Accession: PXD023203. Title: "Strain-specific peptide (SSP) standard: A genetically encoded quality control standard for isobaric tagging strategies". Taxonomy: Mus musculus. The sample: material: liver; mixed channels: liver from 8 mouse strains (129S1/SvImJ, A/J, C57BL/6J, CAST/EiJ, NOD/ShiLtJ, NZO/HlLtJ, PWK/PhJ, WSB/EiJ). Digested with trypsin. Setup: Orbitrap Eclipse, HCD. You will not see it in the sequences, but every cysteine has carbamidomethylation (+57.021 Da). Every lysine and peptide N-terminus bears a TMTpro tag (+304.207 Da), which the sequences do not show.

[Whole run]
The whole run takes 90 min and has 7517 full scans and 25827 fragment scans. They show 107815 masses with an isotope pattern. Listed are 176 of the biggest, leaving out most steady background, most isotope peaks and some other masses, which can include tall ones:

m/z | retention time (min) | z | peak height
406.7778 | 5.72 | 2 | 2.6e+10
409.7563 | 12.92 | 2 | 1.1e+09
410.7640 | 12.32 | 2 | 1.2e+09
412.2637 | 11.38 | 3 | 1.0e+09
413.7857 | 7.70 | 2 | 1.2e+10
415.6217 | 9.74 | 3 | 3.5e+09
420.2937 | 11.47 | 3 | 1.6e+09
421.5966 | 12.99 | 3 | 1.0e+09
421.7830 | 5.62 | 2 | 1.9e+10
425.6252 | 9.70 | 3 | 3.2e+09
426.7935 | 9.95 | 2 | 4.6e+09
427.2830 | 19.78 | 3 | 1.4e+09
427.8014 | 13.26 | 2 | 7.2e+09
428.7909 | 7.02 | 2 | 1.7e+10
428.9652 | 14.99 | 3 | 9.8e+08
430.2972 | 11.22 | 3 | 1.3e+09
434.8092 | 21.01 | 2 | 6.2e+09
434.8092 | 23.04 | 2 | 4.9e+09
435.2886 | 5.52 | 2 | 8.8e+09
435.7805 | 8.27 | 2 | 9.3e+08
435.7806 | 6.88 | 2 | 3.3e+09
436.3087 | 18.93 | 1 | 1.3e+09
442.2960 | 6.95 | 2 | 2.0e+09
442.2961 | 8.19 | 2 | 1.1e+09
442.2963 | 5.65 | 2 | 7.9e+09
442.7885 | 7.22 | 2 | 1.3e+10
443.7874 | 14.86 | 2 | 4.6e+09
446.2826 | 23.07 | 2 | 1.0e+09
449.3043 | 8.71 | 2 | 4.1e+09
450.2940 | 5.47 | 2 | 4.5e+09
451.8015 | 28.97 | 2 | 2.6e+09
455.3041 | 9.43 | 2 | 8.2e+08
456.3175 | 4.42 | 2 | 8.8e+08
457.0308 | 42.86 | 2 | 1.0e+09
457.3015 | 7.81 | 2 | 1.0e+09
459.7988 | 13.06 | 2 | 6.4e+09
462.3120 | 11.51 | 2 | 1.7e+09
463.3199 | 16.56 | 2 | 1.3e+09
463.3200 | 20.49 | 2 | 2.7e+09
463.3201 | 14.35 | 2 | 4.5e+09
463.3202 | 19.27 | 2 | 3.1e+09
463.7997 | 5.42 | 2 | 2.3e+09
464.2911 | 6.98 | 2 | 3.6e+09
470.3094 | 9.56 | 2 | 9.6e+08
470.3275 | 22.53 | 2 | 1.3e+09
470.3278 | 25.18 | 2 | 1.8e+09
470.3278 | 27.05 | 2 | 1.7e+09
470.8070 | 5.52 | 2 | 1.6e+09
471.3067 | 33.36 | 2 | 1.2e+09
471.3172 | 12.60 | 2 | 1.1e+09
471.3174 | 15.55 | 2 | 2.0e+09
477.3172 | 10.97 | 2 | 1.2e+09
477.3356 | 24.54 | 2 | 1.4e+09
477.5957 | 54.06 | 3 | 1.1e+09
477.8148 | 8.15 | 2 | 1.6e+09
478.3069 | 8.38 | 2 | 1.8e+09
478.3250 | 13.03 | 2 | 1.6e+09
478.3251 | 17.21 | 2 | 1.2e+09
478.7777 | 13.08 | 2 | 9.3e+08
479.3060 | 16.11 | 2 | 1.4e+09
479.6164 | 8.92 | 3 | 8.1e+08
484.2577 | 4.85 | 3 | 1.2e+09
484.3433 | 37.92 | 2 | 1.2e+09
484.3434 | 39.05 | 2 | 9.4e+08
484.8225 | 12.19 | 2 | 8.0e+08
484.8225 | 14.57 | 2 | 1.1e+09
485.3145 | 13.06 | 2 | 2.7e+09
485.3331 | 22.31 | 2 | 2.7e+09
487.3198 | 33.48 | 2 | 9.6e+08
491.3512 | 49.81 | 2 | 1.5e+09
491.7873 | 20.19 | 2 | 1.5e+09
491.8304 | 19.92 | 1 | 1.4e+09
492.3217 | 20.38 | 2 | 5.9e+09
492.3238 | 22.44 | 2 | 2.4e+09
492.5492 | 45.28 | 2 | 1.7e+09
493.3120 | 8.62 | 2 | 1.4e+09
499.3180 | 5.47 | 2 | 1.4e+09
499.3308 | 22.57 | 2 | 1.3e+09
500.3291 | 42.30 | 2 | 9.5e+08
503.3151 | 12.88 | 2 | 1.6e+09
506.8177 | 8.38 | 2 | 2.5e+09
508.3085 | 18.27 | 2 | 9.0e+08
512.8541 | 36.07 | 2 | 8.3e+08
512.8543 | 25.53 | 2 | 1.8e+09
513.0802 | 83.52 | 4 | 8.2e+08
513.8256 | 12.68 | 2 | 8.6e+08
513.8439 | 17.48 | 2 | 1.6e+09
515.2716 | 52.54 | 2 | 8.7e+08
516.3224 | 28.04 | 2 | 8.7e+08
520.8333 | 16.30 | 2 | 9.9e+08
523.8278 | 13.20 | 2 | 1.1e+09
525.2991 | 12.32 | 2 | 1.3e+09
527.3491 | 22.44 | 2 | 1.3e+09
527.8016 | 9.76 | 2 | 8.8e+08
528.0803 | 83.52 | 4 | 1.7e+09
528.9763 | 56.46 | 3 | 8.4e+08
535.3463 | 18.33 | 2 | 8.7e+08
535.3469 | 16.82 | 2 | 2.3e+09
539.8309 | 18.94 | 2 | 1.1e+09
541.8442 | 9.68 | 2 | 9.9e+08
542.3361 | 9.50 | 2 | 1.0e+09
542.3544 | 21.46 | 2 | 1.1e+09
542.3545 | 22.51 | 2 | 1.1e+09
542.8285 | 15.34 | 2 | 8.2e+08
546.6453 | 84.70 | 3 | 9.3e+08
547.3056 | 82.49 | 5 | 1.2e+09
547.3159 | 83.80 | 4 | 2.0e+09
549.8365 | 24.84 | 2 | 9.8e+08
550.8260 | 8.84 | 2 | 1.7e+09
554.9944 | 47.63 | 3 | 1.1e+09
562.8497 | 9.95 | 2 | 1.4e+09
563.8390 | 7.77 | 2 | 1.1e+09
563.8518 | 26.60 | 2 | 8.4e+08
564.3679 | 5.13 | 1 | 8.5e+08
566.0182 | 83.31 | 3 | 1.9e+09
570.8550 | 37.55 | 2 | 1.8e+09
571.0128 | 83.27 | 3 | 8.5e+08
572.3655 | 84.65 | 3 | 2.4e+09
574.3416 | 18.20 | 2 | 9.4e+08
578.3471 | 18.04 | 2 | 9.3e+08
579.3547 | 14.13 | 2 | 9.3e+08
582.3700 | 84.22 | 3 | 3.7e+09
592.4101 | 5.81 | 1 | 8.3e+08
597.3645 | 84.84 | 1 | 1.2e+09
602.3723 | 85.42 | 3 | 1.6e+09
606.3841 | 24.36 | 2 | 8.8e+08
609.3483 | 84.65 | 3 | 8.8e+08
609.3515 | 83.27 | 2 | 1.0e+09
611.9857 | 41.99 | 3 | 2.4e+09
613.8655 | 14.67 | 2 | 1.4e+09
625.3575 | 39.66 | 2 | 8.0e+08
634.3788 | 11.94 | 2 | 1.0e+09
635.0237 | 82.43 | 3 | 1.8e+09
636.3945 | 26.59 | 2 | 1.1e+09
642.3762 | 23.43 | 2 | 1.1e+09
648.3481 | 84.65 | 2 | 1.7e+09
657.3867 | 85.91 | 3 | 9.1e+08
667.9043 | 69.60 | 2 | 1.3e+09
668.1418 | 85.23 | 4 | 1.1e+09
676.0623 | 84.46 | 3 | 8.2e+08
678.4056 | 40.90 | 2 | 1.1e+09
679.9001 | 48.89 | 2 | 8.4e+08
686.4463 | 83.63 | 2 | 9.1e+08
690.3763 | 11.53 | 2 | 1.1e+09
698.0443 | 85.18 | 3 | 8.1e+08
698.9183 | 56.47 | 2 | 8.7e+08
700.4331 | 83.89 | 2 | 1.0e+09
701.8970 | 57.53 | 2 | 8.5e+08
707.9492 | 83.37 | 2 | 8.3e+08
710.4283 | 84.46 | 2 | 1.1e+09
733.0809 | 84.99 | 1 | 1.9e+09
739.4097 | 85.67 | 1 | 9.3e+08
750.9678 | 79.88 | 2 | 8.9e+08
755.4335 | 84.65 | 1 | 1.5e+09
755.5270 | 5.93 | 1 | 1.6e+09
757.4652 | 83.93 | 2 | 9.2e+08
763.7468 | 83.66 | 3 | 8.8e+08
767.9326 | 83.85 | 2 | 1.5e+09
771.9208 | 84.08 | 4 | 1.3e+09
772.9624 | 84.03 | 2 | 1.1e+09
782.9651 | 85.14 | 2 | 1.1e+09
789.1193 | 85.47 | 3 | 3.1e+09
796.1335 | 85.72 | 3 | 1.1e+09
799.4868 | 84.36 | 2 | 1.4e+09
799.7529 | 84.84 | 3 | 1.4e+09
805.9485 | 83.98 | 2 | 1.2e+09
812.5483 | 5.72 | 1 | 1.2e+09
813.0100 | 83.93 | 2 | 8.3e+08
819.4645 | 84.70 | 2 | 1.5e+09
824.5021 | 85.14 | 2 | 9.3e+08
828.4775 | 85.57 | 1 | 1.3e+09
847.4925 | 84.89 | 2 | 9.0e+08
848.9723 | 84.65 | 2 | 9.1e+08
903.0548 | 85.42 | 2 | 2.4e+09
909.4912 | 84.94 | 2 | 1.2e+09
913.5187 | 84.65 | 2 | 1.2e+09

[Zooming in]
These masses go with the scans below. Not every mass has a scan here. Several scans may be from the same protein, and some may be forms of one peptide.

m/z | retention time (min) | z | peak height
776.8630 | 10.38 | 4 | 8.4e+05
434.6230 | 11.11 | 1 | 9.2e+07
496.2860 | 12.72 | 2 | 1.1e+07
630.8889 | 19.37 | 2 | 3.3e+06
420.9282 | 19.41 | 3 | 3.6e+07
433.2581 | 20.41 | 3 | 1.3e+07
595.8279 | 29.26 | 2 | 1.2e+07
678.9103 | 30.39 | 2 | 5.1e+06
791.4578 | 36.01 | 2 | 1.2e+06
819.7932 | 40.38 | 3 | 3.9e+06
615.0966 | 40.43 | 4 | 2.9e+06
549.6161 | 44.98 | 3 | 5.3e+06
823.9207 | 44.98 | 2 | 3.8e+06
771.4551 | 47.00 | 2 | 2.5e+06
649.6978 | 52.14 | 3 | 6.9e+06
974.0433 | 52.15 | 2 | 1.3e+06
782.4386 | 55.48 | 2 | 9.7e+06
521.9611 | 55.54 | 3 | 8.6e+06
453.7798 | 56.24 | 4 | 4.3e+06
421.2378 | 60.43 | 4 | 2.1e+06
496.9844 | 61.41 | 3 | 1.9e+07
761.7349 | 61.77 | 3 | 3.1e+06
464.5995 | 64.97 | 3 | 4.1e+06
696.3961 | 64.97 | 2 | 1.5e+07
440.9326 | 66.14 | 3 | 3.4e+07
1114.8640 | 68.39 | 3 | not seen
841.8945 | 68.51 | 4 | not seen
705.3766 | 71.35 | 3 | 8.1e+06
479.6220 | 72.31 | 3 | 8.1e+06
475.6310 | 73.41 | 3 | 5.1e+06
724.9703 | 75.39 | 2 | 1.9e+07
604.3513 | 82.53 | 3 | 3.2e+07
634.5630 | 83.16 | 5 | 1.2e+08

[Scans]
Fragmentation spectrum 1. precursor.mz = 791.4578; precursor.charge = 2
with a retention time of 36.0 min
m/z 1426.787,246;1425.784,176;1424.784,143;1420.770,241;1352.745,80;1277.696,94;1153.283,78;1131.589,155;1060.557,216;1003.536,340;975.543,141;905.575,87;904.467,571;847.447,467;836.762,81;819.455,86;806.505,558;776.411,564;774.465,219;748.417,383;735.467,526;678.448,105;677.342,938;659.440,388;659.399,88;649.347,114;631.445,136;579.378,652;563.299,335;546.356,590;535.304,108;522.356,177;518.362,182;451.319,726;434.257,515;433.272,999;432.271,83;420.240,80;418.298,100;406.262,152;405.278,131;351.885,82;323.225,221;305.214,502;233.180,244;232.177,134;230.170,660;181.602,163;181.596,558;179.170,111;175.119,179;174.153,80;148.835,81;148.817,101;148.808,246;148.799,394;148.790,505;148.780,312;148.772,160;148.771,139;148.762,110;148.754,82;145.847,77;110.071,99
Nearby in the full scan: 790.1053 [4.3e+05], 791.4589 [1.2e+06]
First choice: EENVAGVGAK (99%)
Peak annotations: y1 at 451.319, y2 at 522.356, y3 at 579.378, y4 at 678.448, y5 at 735.467, y6 at 806.505, y7 at 905.575, b1 at 434.257, b2 at 563.299, b3 at 677.342, b4 at 776.411, b5 at 847.447, b6 at 904.467, b7 at 1003.536, b8 at 1060.557, b9 at 1131.589, a1 at 406.262, a2 at 535.304, a3 at 649.347, a4 at 748.417, a5 at 819.455, a7 at 975.543, whole tag at 305.214

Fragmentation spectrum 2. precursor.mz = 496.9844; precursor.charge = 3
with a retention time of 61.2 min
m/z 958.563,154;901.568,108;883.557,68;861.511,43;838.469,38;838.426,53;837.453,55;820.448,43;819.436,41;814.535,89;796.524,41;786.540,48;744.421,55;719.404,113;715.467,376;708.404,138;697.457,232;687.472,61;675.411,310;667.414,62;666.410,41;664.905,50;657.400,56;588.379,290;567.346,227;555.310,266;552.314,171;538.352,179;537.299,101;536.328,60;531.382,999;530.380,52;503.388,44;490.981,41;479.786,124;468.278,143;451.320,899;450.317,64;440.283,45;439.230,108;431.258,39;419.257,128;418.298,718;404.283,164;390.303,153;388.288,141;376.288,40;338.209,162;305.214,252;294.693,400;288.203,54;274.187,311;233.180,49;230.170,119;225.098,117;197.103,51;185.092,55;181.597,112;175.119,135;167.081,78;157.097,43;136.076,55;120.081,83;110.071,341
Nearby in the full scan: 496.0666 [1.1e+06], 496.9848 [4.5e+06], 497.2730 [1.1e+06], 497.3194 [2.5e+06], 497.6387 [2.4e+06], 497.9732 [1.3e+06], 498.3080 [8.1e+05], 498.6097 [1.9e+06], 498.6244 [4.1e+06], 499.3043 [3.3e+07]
First choice: ILPSVSHK (99%)
Peak annotations: y1 at 451.320, y2 at 588.379, y2(2+) at 294.693, y3 at 675.411, y3(2+) at 338.209, y5 at 861.511, y5(2+) at 431.258, y6 at 958.563, y6(2+) at 479.786, y7(2+) at 536.328, b1 at 418.298, b2 at 531.382, b4 at 715.467, b5 at 814.535, b6 at 901.568, y3-18 at 657.400, b4-18 at 697.457, b5-18 at 796.524, b6-18 at 883.557, a1 at 390.303, a2 at 503.388, a4 at 687.472, a5 at 786.540, precursor-18(3+) at 490.981, internal PS-28 at 157.097, internal PS-18 at 167.081, internal PS at 185.092, internal SH-28 at 197.103, internal SH at 225.098, immonium H at 110.071, whole tag at 305.214

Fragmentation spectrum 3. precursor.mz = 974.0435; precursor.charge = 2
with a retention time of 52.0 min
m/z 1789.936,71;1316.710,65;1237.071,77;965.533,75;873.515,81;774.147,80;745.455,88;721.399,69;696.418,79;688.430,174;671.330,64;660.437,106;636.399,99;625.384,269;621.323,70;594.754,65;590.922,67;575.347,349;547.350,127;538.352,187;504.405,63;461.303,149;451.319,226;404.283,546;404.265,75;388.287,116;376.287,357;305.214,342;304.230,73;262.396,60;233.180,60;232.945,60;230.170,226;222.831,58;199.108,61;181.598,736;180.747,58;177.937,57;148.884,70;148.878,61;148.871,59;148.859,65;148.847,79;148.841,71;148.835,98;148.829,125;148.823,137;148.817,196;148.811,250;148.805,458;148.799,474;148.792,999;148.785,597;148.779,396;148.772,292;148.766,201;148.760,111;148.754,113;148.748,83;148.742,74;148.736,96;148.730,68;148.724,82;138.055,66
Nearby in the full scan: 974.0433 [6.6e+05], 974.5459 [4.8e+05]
First choice: VGNIGQTNYASSK (99%)
Peak annotations: y1 at 451.319, y2 at 538.352, y3 at 625.384, y4 at 696.418, b1 at 404.283, b2 at 461.303, b3 at 575.347, b4 at 688.430, b5 at 745.455, b6 at 873.515, y9-18(2+) at 621.323, a1 at 376.287, a3 at 547.350, a4 at 660.437, precursor-17(2+) at 965.533, whole tag at 305.214

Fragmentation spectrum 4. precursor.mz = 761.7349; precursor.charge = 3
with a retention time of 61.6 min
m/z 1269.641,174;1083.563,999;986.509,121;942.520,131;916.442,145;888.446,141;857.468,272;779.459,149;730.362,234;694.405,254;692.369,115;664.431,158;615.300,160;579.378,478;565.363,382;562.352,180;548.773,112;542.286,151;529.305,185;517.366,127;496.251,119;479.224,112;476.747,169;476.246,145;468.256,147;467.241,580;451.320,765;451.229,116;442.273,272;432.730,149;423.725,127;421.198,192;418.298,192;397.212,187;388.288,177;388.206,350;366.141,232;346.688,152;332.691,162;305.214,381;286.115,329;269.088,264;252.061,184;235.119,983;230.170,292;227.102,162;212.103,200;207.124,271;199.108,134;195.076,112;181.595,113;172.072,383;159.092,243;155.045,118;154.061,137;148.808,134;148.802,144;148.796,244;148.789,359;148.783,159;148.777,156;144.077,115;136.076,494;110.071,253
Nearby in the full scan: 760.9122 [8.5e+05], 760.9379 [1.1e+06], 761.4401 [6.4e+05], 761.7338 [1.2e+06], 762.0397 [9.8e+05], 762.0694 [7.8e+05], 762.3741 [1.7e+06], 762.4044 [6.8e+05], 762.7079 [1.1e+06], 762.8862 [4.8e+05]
First choice: HSYTASYNIYDVNK (99%)
Peak annotations: y1 at 451.320, y2 at 565.363, y3 at 664.431, y4 at 779.459, y5 at 942.520, b1 at 442.273, b2 at 529.305, b3 at 692.369, b3(2+) at 346.688, b4(2+) at 397.212, b5(2+) at 432.730, b6(2+) at 476.246, b4-18(2+) at 388.206, b5-18(2+) at 423.725, b6-18(2+) at 467.241, b7-18(2+) at 548.773, immonium H at 110.071, immonium Y at 136.076, whole tag at 305.214, b6(2+)+i at 476.747

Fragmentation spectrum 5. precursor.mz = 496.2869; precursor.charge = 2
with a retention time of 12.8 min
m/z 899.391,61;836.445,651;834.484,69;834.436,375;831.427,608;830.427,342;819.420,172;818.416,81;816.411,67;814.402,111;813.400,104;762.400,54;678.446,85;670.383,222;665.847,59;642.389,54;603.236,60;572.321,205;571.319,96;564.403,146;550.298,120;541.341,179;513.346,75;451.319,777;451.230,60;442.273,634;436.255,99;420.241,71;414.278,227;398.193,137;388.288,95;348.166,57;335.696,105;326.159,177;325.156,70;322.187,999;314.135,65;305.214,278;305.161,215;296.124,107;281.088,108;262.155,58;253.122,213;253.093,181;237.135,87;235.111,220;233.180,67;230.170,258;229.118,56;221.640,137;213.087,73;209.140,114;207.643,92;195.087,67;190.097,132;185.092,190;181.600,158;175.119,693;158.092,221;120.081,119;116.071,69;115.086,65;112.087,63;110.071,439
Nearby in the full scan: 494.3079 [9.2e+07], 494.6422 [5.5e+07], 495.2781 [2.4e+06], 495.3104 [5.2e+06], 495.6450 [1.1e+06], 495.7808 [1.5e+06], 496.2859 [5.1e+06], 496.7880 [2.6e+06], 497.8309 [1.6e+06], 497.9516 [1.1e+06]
First choice: no confident match

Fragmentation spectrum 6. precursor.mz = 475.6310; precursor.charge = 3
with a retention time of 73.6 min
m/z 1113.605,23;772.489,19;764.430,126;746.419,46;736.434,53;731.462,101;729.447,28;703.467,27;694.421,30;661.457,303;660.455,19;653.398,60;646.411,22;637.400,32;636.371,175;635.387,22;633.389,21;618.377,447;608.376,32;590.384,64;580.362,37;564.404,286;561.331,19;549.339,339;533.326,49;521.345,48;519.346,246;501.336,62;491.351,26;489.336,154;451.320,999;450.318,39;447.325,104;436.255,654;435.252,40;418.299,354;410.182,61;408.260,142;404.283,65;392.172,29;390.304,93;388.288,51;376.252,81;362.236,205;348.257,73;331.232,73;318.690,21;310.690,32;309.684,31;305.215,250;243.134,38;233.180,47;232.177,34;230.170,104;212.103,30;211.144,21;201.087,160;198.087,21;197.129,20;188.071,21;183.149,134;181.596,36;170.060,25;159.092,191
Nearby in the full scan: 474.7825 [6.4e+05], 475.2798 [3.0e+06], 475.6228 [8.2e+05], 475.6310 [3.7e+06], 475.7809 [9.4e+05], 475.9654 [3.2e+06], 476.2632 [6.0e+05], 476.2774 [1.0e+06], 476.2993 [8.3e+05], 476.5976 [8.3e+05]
First choice: MLSQPLK (99%)
Peak annotations: y1 at 451.320, y2 at 564.404, y3 at 661.457, y3(2+) at 331.232, b1 at 436.255, b2 at 549.339, b3 at 636.371, b4 at 764.430, y4-17 at 772.489, b4-18 at 746.419, a1 at 408.260, a2 at 521.345, a3 at 608.376, a4 at 736.434, internal PL-28 at 183.149, internal PL at 211.144, whole tag at 305.215

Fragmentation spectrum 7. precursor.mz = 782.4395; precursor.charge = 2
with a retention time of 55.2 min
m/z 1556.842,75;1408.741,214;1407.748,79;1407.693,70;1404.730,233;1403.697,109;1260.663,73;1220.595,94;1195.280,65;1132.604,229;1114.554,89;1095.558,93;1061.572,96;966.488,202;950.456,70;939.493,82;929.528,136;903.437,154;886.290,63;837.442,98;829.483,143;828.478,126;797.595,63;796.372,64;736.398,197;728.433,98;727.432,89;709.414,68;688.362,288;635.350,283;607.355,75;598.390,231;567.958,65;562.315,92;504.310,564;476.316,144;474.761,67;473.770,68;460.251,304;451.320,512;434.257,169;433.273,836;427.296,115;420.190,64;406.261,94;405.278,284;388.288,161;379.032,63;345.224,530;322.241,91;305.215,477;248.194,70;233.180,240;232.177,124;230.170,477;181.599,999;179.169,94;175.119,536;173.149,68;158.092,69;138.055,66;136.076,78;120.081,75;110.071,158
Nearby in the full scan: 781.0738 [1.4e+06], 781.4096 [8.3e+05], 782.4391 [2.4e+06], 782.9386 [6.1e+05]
First choice: QAMTTEFK (99%)
Peak annotations: y1 at 451.320, y2 at 598.390, y3 at 727.432, y4 at 828.478, y5 at 929.528, b1 at 433.273, b2 at 504.310, b3 at 635.350, b4 at 736.398, b5 at 837.442, b6 at 966.488, y3-18 at 709.414, a1 at 405.278, a2 at 476.316, a3 at 607.355, immonium F at 120.081, whole tag at 305.215

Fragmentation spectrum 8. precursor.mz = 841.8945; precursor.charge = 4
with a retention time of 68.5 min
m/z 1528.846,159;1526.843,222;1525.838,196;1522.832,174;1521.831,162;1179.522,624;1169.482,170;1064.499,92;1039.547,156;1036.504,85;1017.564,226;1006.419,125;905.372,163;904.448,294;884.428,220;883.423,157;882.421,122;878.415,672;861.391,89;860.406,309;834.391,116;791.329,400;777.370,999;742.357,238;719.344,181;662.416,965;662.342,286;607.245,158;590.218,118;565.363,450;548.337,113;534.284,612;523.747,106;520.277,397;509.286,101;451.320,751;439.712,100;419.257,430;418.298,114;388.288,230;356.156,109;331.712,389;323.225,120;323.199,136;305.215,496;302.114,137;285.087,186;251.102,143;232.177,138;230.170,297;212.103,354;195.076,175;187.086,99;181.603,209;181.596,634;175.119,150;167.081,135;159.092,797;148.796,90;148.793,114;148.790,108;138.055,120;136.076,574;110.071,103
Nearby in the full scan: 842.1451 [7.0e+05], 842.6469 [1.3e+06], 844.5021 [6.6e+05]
First choice: NDQDTWDYTNPNLSGQGDPGSNPNK with a sodium ion in place of a proton (+21.982 Da); the site is not settled (90%)
Peak annotations: y1 at 451.320, y2 at 565.363, y3 at 662.416, y3(2+) at 331.712, y7 at 1017.564, y7(2+) at 509.286, y12(2+) at 742.357, y15(2+) at 904.448, b1 at 419.257, b2 at 534.284, b3 at 662.342, b4 at 777.370, b5 at 878.415, b6 at 1064.499, b7 at 1179.522, y2-17 at 548.337, y3-17(2+) at 323.199, b5-18 at 860.406, b5-17 at 861.391, a6 at 1036.504, internal NP at 212.103, internal WD at 302.114, internal PGSN at 356.156, immonium Y at 136.076, immonium W at 159.092, whole tag at 305.215

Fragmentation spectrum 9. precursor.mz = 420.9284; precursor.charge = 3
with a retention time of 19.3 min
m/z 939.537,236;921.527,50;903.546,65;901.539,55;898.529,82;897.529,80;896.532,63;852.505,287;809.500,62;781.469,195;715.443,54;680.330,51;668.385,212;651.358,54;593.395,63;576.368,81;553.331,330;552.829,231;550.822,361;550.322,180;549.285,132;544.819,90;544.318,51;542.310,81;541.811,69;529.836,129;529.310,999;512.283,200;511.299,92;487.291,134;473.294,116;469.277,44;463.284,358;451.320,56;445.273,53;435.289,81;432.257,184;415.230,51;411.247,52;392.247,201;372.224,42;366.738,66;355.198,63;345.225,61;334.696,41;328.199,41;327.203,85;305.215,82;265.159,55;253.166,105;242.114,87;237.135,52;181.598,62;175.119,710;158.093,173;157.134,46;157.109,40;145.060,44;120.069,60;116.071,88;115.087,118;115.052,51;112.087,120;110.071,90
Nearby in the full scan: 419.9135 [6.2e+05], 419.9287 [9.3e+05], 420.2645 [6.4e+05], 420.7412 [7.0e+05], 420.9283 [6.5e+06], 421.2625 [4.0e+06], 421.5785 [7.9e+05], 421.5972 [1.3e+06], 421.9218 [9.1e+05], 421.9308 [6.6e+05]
First choice: SALRPSGLR (99%)
Peak annotations: y1 at 175.119, y3 at 345.225, y4 at 432.257, y5 at 529.310, y5(2+) at 265.159, b1 at 392.247, b2 at 463.284, b3 at 576.368, b4(2+) at 366.738, b7(2+) at 487.291, y1-18 at 157.109, y1-17 at 158.093, y3-17 at 328.199, y4-17 at 415.230, y5-18 at 511.299, y5-17 at 512.283, y6-17 at 668.385, y6-17(2+) at 334.696, y7-17 at 781.469, y8-17 at 852.505, b2-18 at 445.273, b4-17 at 715.443, a2 at 435.289, internal SG at 145.060, internal PSG at 242.114, internal PSGL at 355.198, immonium R-17 at 112.087, whole tag at 305.215

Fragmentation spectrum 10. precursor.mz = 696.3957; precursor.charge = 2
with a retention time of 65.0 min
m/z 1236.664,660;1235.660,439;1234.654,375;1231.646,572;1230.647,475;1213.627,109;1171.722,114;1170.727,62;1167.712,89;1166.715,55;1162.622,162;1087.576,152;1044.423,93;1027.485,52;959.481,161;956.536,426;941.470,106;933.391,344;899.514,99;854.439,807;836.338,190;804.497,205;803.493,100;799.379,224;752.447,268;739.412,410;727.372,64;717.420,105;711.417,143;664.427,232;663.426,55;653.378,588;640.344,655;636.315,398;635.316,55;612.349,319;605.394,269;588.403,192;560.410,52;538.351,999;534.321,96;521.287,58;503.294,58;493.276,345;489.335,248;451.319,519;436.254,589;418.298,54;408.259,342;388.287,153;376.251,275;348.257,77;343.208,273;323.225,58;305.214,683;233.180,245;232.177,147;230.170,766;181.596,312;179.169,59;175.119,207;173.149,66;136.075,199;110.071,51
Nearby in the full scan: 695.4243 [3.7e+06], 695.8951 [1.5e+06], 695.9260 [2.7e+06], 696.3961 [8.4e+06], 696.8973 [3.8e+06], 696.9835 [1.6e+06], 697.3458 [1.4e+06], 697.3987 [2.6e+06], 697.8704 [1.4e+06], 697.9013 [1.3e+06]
First choice: MGFVDSK (99%)
Peak annotations: y1 at 451.319, y2 at 538.351, y3 at 653.378, y4 at 752.447, y5 at 899.514, y6 at 956.536, b1 at 436.254, b2 at 493.276, b3 at 640.344, b4 at 739.412, b5 at 854.439, b6 at 941.470, a1 at 408.259, a3 at 612.349, a4 at 711.417, whole tag at 305.214

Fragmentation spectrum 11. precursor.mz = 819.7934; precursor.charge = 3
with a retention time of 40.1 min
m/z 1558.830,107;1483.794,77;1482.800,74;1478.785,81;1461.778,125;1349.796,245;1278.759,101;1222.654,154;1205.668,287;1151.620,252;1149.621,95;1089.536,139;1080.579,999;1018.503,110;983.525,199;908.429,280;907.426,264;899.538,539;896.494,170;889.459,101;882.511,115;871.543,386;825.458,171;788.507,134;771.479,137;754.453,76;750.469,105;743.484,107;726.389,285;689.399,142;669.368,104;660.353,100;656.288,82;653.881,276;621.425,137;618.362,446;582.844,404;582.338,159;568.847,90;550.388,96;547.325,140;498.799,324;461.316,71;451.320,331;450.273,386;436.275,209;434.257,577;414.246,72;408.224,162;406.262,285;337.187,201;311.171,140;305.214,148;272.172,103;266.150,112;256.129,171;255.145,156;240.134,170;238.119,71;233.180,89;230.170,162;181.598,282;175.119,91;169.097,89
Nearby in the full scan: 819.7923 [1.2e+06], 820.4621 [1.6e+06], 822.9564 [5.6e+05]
First choice: RAPAAQPPAAAAPSAVGSPAAAPR (99%)
Peak annotations: y1 at 175.119, y2 at 272.172, y4 at 414.246, y6 at 582.338, y7 at 669.368, y8 at 726.389, y9 at 825.458, y10 at 896.494, y11 at 983.525, y12 at 1080.579, y13 at 1151.620, y14 at 1222.654, y17 at 1461.778, y18 at 1558.830, b1 at 461.316, b5 at 771.479, b6 at 899.538, b6(2+) at 450.273, b7(2+) at 498.799, b8(2+) at 547.325, b9(2+) at 582.844, b10(2+) at 618.362, b11(2+) at 653.881, b12(2+) at 689.399, y2-17 at 255.145, b5-17 at 754.453, b6-17 at 882.511, a5 at 743.484, a6 at 871.543, internal AP at 169.097, internal APS-18 at 238.119, internal APA at 240.134, internal APS at 256.129, internal PPA at 266.150, internal APAA at 311.171, internal PPAA at 337.187, internal PPAAA at 408.224, whole tag at 305.214
Likely interfering peptide: EPESAAEAVK (2+), giving y1 at 451.320, y2 at 550.388, y3 at 621.425, b3 at 660.353, y4 at 750.469, b6 at 889.459, b7 at 1018.503, b8 at 1089.536, y9 at 1205.668

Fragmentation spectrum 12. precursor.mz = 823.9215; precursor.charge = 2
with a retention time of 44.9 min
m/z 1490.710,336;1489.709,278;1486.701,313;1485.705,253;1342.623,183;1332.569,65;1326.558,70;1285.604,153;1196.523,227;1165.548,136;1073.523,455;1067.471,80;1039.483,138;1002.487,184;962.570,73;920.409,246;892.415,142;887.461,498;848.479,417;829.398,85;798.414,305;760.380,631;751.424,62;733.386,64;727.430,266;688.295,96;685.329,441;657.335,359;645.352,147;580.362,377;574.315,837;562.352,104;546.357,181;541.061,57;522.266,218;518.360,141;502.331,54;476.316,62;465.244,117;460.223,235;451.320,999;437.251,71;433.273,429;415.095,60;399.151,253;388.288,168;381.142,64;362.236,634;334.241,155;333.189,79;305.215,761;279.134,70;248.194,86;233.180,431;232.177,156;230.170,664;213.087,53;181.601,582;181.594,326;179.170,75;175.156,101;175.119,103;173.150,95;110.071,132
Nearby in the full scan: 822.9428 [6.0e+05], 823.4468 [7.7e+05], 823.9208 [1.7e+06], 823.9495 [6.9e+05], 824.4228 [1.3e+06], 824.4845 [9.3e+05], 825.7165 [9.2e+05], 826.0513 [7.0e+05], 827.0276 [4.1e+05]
First choice: GPDADCFEK (99%)
Peak annotations: y1 at 451.320, y2 at 580.362, y3 at 727.430, y4 at 887.461, y5 at 1002.487, y6 at 1073.523, y8 at 1285.604, b1 at 362.236, b3 at 574.315, b4 at 645.352, b5 at 760.380, b6 at 920.409, b7 at 1067.471, b8 at 1196.523, y2-18 at 562.352, a1 at 334.241, a6 at 892.415, a7 at 1039.483, internal PDAD at 399.151, whole tag at 305.215

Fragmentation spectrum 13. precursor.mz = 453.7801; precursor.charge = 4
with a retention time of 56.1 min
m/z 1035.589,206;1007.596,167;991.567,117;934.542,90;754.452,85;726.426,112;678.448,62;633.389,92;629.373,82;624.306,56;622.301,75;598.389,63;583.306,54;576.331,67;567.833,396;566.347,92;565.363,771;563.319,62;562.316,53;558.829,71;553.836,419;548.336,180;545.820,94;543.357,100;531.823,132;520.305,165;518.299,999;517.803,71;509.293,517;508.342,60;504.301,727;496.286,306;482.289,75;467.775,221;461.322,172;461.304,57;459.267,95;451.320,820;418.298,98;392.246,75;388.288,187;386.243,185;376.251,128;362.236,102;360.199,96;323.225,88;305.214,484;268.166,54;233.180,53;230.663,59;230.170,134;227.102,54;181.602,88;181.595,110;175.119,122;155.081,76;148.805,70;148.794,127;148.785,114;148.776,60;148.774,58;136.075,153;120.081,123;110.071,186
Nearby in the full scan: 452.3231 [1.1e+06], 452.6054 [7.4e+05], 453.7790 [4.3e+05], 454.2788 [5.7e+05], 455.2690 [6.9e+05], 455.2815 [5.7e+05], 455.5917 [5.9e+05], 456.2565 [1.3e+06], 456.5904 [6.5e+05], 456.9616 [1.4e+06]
First choice: RVPGGYTVINK (99%)
Peak annotations: y1 at 451.320, y2 at 565.363, y3 at 678.448, b5(2+) at 386.243, b6 at 934.542, b6(2+) at 467.775, b7 at 1035.589, b7(2+) at 518.299, b8(2+) at 567.833, y2-17 at 548.336, b2-17 at 543.357, b5-17 at 754.452, b7-18(2+) at 509.293, b8-18(2+) at 558.829, a7 at 1007.596, internal PG at 155.081, immonium Y at 136.075, whole tag at 305.214

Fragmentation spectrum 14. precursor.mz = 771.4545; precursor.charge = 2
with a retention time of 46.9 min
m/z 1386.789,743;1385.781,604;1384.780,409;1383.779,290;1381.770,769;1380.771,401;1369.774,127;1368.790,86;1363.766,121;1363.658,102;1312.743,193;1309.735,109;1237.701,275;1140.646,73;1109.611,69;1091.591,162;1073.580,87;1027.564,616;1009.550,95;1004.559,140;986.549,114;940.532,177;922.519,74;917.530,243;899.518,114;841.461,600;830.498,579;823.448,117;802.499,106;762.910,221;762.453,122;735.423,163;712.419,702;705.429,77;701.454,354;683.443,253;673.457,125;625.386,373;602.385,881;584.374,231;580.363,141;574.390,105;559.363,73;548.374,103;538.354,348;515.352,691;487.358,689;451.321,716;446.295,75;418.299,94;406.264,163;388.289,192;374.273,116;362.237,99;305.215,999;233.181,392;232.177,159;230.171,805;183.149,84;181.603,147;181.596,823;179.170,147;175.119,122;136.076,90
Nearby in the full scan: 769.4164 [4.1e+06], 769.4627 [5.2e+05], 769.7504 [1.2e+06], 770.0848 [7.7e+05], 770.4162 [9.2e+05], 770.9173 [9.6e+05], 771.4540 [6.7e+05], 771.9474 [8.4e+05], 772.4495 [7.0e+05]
First choice: PISVESSSK (99%)
Peak annotations: y1 at 451.321, y2 at 538.354, y3 at 625.386, y4 at 712.419, y5 at 841.461, y6 at 940.532, y7 at 1027.564, y8 at 1140.646, b2 at 515.352, b3 at 602.385, b4 at 701.454, b5 at 830.498, b6 at 917.530, b7 at 1004.559, b8 at 1091.591, y5-18 at 823.448, y6-18 at 922.519, y7-18 at 1009.550, b3-18 at 584.374, b4-18 at 683.443, b6-18 at 899.518, b7-18 at 986.549, b8-18 at 1073.580, a1 at 374.273, a2 at 487.358, a3 at 574.390, a4 at 673.457, a5 at 802.499, precursor-18(2+) at 762.453, whole tag at 305.215

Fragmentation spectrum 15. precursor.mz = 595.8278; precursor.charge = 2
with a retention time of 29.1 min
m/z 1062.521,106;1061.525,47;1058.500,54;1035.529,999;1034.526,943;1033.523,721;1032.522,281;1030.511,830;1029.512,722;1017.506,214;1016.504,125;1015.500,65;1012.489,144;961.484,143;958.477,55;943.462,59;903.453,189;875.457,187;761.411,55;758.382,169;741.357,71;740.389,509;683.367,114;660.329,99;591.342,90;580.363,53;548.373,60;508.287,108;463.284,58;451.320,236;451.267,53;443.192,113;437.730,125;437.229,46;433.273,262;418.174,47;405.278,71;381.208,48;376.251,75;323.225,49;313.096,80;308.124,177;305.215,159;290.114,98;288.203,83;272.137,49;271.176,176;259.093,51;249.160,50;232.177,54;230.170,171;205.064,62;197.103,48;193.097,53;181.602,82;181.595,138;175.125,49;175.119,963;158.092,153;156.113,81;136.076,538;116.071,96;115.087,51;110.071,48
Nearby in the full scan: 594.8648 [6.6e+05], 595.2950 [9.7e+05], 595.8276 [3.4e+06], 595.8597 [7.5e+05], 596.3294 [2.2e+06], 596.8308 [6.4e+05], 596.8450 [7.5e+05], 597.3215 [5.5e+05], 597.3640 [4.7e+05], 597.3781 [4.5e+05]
First choice: QYSGYLR (98%)
Peak annotations: y1 at 175.119, y2 at 288.203, y3 at 451.267, y4 at 508.287, y6 at 758.382, b1 at 433.273, b3 at 683.367, b4 at 740.389, b5 at 903.453, y1-17 at 158.092, y2-17 at 271.176, y6-17 at 741.357, a1 at 405.278, a5 at 875.457, internal YSG-18 at 290.114, internal YSG at 308.124, immonium Y at 136.076, whole tag at 305.215

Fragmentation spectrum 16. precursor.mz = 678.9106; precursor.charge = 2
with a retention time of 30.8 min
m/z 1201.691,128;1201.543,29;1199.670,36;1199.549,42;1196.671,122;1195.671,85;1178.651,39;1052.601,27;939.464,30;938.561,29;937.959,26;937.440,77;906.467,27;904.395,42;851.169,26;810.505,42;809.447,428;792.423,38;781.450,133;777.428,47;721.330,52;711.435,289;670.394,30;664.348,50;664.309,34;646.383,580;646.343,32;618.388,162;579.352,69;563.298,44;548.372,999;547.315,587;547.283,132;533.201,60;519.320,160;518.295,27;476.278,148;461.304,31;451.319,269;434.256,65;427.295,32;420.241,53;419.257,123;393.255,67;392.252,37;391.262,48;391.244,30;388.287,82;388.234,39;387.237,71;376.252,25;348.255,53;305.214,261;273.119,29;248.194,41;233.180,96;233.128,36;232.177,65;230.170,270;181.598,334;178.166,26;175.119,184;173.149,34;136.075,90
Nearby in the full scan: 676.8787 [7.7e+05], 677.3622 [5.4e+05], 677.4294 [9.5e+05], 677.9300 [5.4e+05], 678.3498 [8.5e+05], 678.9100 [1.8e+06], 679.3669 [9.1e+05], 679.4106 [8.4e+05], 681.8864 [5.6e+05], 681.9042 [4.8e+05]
First choice: NGAVYPK (99%)
Peak annotations: y1 at 451.319, y2 at 548.372, y3 at 711.435, y4 at 810.505, y6 at 938.561, b1 at 419.257, b2 at 476.278, b3 at 547.315, b4 at 646.383, b5 at 809.447, b5-17 at 792.423, a1 at 391.262, a3 at 519.320, a4 at 618.388, a5 at 781.450, precursor-17(2+) at 670.394, immonium Y at 136.075, whole tag at 305.214

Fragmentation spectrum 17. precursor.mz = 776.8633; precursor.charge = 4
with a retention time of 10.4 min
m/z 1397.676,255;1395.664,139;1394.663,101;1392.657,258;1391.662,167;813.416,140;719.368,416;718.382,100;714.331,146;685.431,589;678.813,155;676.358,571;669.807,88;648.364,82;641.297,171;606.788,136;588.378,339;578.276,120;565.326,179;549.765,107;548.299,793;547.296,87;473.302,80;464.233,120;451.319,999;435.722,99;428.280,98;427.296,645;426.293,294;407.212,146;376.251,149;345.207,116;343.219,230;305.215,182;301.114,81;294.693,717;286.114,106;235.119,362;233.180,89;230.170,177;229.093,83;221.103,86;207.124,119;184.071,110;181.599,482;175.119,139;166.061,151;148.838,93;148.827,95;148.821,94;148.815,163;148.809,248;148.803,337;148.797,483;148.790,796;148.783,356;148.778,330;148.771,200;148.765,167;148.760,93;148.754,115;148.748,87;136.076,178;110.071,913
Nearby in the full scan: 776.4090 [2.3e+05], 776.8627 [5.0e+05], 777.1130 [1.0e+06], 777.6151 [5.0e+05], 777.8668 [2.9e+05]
First choice: AGDQHGGGGGGGSGAAGGGGGENYDDPHK (99%)
Peak annotations: y1 at 451.319, y2 at 588.378, y2(2+) at 294.693, y3 at 685.431, y3(2+) at 343.219, b1 at 376.251, b3 at 548.299, b4 at 676.358, b5 at 813.416, b5(2+) at 407.212, b6(2+) at 435.722, b7(2+) at 464.233, b10(2+) at 549.765, b11(2+) at 578.276, b12(2+) at 606.788, b14(2+) at 678.813, b15(2+) at 714.331, b13-18(2+) at 641.297, b14-18(2+) at 669.807, a4 at 648.364, internal PH-28 at 207.124, internal GGGG at 229.093, internal PH at 235.119, internal GDQ at 301.114, immonium H at 110.071, immonium Y at 136.076, whole tag at 305.215

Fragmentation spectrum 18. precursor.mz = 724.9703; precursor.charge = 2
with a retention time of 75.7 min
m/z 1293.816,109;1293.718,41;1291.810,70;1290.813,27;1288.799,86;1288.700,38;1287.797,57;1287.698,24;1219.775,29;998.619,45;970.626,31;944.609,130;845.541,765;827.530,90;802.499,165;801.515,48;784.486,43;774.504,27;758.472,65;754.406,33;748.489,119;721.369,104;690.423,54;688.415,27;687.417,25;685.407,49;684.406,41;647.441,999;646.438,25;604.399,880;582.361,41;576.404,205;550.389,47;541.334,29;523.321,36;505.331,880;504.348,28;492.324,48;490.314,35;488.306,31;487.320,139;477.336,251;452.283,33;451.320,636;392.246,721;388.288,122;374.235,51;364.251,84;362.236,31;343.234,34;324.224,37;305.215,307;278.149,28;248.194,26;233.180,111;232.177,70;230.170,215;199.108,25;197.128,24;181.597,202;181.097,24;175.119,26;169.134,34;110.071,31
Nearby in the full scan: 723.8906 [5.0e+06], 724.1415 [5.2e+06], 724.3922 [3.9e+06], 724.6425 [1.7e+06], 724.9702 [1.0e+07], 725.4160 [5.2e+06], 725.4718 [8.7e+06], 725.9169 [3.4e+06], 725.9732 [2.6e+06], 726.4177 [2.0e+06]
First choice: SIVPTPVK (99%)
Peak annotations: y1 at 451.320, y2 at 550.389, y3 at 647.441, y4 at 748.489, y5 at 845.541, y6 at 944.609, b1 at 392.246, b2 at 505.331, b3 at 604.399, b5 at 802.499, b7 at 998.619, y5-18 at 827.530, b2-18 at 487.320, b5-18 at 784.486, a1 at 364.251, a2 at 477.336, a3 at 576.404, a5 at 774.504, a7 at 970.626, internal VP-28 at 169.134, internal PT-18 at 181.097, internal VP at 197.128, internal PT at 199.108, whole tag at 305.215

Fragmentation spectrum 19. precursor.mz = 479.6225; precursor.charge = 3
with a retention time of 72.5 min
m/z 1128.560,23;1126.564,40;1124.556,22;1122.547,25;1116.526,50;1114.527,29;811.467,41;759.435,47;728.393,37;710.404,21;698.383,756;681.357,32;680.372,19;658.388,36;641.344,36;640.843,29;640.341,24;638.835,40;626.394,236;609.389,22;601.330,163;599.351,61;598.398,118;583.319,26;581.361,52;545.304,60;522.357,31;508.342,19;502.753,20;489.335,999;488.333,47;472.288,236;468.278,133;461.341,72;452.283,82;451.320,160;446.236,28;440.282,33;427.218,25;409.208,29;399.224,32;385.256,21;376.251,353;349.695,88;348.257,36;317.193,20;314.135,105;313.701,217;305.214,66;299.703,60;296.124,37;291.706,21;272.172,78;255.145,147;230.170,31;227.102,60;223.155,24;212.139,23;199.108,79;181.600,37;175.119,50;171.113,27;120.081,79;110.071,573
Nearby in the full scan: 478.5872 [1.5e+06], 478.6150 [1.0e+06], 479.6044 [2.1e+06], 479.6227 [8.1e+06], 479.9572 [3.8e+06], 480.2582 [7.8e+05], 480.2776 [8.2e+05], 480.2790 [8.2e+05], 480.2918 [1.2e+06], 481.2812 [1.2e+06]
First choice: ALHIPESLPR (99%)
Peak annotations: y1 at 175.119, y2 at 272.172, y3 at 385.256, y4 at 472.288, y5 at 601.330, y6 at 698.383, y6(2+) at 349.695, y7 at 811.467, b1 at 376.251, b2 at 489.335, b3 at 626.394, b3(2+) at 313.701, y2-17 at 255.145, y5-18 at 583.319, y6-18 at 680.372, y6-17 at 681.357, a1 at 348.257, a2 at 461.341, a3 at 598.398, internal PE-28 at 199.108, internal PE at 227.102, internal PES-18 at 296.124, internal PES at 314.135, internal IPES at 427.218, immonium H at 110.071, whole tag at 305.214

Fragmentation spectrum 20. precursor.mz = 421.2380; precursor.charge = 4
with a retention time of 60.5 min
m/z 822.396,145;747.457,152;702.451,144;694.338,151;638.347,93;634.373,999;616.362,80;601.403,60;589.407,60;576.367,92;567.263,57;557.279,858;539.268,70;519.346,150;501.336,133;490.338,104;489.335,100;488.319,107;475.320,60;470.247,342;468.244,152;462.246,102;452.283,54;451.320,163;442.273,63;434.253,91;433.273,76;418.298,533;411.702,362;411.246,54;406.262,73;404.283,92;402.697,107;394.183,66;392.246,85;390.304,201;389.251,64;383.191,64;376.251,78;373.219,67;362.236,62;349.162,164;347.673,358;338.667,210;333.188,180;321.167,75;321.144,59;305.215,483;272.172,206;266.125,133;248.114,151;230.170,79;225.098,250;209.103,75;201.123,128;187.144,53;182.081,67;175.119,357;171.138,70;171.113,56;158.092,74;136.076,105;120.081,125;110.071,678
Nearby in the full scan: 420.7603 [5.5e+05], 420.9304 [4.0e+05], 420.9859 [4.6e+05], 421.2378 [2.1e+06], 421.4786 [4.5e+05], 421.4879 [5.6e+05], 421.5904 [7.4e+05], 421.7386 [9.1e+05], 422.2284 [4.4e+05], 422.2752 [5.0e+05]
First choice: LTDLLGAHSHSAR (99%)
Peak annotations: y1 at 175.119, y3 at 333.188, y4 at 470.247, y5 at 557.279, y6 at 694.338, y6(2+) at 347.673, y7(2+) at 383.191, y8 at 822.396, y8(2+) at 411.702, y9(2+) at 468.244, b1 at 418.298, b2 at 519.346, b3 at 634.373, b4 at 747.457, y1-17 at 158.092, y5-18 at 539.268, y6-18(2+) at 338.667, y8-18(2+) at 402.697, b2-18 at 501.336, b3-18 at 616.362, a1 at 390.304, internal LG at 171.113, internal AH at 209.103, internal HS at 225.098, internal GAH at 266.125, immonium H at 110.071, whole tag at 305.215

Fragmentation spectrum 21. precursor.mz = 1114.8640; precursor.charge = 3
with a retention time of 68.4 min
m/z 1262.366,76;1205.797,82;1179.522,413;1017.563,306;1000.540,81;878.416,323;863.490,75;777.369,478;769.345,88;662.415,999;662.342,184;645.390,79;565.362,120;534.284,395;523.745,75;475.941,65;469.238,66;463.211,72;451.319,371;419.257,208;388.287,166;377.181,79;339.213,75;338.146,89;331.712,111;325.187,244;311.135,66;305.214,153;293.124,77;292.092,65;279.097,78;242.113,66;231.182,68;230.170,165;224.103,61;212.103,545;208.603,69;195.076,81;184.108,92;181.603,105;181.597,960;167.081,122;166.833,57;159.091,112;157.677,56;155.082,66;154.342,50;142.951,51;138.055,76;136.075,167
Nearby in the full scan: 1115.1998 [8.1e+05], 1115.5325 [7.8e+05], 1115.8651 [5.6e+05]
Relative to scan 8, the neutral mass is about 21.98 Da lighter. Recurring here: that scan's b4, b5, b7, y1, y2, y3, y3(2+) and y7.
First choice: NDQDTWDYTNPNLSGQGDPGSNPNK (90%)
Peak annotations: y1 at 451.319, y2 at 565.362, y3 at 662.415, y3(2+) at 331.712, y5 at 863.490, y7 at 1017.563, b1 at 419.257, b2 at 534.284, b3 at 662.342, b4 at 777.369, b5 at 878.416, b7 at 1179.522, y3-17 at 645.390, y7-17 at 1000.540, internal PG at 155.082, internal NP-28 at 184.108, internal NP at 212.103, internal PGS-18 at 224.103, internal PGS at 242.113, internal DY at 279.097, internal PNL at 325.187, internal PNLSG at 469.238, immonium Y at 136.075, immonium W at 159.091, whole tag at 305.214

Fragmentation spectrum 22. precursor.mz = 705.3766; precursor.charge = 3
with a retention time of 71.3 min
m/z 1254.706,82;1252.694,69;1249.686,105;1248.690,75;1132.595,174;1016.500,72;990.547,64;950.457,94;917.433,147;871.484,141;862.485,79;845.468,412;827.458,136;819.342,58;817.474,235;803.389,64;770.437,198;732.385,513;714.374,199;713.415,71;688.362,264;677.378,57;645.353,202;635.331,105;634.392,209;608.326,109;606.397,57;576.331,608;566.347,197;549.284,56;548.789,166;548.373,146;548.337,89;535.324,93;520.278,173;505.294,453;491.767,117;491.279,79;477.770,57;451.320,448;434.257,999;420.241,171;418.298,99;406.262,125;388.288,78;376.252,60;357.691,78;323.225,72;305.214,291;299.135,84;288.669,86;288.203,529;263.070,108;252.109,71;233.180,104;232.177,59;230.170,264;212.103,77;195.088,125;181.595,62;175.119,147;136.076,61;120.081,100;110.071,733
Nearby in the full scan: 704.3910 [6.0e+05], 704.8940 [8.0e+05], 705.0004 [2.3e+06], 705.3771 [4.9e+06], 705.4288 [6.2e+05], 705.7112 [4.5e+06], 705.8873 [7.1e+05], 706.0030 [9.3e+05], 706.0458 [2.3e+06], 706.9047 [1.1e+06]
First choice: EPNSLHGGFTGFDK (99%)
Peak annotations: y1 at 451.320, y2 at 566.347, y3 at 713.415, y4 at 770.437, y5 at 871.484, y8 at 1132.595, y9(2+) at 635.331, b1 at 434.257, b3 at 645.353, b4 at 732.385, b5 at 845.468, b6(2+) at 491.767, b7(2+) at 520.278, b8(2+) at 548.789, y2-18 at 548.337, b4-18 at 714.374, b5-18 at 827.458, a1 at 406.262, a5 at 817.474, internal HG at 195.088, internal PN at 212.103, internal HGG at 252.109, internal PNS at 299.135, immonium H at 110.071, immonium F at 120.081, whole tag at 305.214

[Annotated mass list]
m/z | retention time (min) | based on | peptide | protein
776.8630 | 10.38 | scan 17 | AGDQHGGGGGGGSGAAGGGGGENYDDPHK | Hnrnpl
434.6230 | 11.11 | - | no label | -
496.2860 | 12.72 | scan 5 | no label | -
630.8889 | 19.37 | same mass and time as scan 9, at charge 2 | SALRPSGLR | Shmt1
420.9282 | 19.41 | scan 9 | SALRPSGLR | Shmt1
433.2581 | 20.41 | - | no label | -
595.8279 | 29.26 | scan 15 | QYSGYLR | Ctsa
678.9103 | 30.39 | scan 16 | NGAVYPK | Galm
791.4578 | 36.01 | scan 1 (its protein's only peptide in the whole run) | EENVAGVGAK | Col18a1 (rests on one peptide)
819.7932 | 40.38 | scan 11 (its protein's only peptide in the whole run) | RAPAAQPPAAAAPSAVGSPAAAPR | Chchd2 (rests on one peptide)
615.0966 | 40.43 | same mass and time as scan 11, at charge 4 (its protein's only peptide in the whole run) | RAPAAQPPAAAAPSAVGSPAAAPR | Chchd2 (rests on one peptide)
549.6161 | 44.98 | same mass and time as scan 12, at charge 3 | GPDADCFEK | Hgd
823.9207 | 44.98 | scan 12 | GPDADCFEK | Hgd
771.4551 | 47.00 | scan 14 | PISVESSSK | Cacybp
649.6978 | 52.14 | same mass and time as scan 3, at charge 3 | VGNIGQTNYASSK | Hsd17b8
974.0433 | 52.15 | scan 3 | VGNIGQTNYASSK | Hsd17b8
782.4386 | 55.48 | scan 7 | QAMTTEFK | Shmt1
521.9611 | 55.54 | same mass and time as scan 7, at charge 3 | QAMTTEFK | Shmt1
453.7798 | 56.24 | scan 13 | RVPGGYTVINK | Hgd
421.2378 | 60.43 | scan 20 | LTDLLGAHSHSAR | Urad
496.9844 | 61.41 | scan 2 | ILPSVSHK | Hgd
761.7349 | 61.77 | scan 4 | HSYTASYNIYDVNK | Dpp4
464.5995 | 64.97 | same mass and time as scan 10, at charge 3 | MGFVDSK | Dpp4
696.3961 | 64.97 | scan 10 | MGFVDSK | Dpp4
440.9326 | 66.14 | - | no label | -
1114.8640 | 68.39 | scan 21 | NDQDTWDYTNPNLSGQGDPGSNPNK | Hnrnpl
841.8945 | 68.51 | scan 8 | NDQDTWDYTNPNLSGQGDPGSNPNK and a sodium ion in place of a proton (+21.982 Da), position not fixed by the fragments | Hnrnpl
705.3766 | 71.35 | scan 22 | EPNSLHGGFTGFDK | Galm
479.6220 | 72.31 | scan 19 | ALHIPESLPR | Ctsa
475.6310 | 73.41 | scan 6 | MLSQPLK | Shmt1
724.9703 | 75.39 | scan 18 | SIVPTPVK | Hmgcl
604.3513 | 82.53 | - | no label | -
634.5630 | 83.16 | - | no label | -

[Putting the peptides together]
- Scans 2, 12 and 13: 3 peptides of Homogentisate 1,2-dioxygenase (Hgd, O09173). These scans cover residues 64-71, 238-248 and 372-380 of its 445 residues.
- Scans 4 and 10: 2 peptides of Dipeptidyl peptidase 4 (Dpp4, P28843). These scans cover residues 120-133 and 610-616 of its 760 residues.
- Scans 6, 7 and 9: 3 peptides of Serine hydroxymethyltransferase, cytosolic (Shmt1, P50431). These scans cover residues 15-21, 312-319 and 388-396 of its 478 residues.
- Scans 8, 17 and 21: 2 peptides of Heterogeneous nuclear ribonucleoprotein L (Hnrnpl, Q8R081). These scans cover residues 66-94 and 275-299 of its 586 residues.
- Scans 15 and 19: 2 peptides of Lysosomal protective protein (Ctsa, P16675). These scans cover residues 44-50 and 343-352 of its 474 residues.
- Scans 16 and 22: 2 peptides of Galactose mutarotase (Galm, Q8K157). These scans cover residues 102-115 and 294-300 of its 342 residues.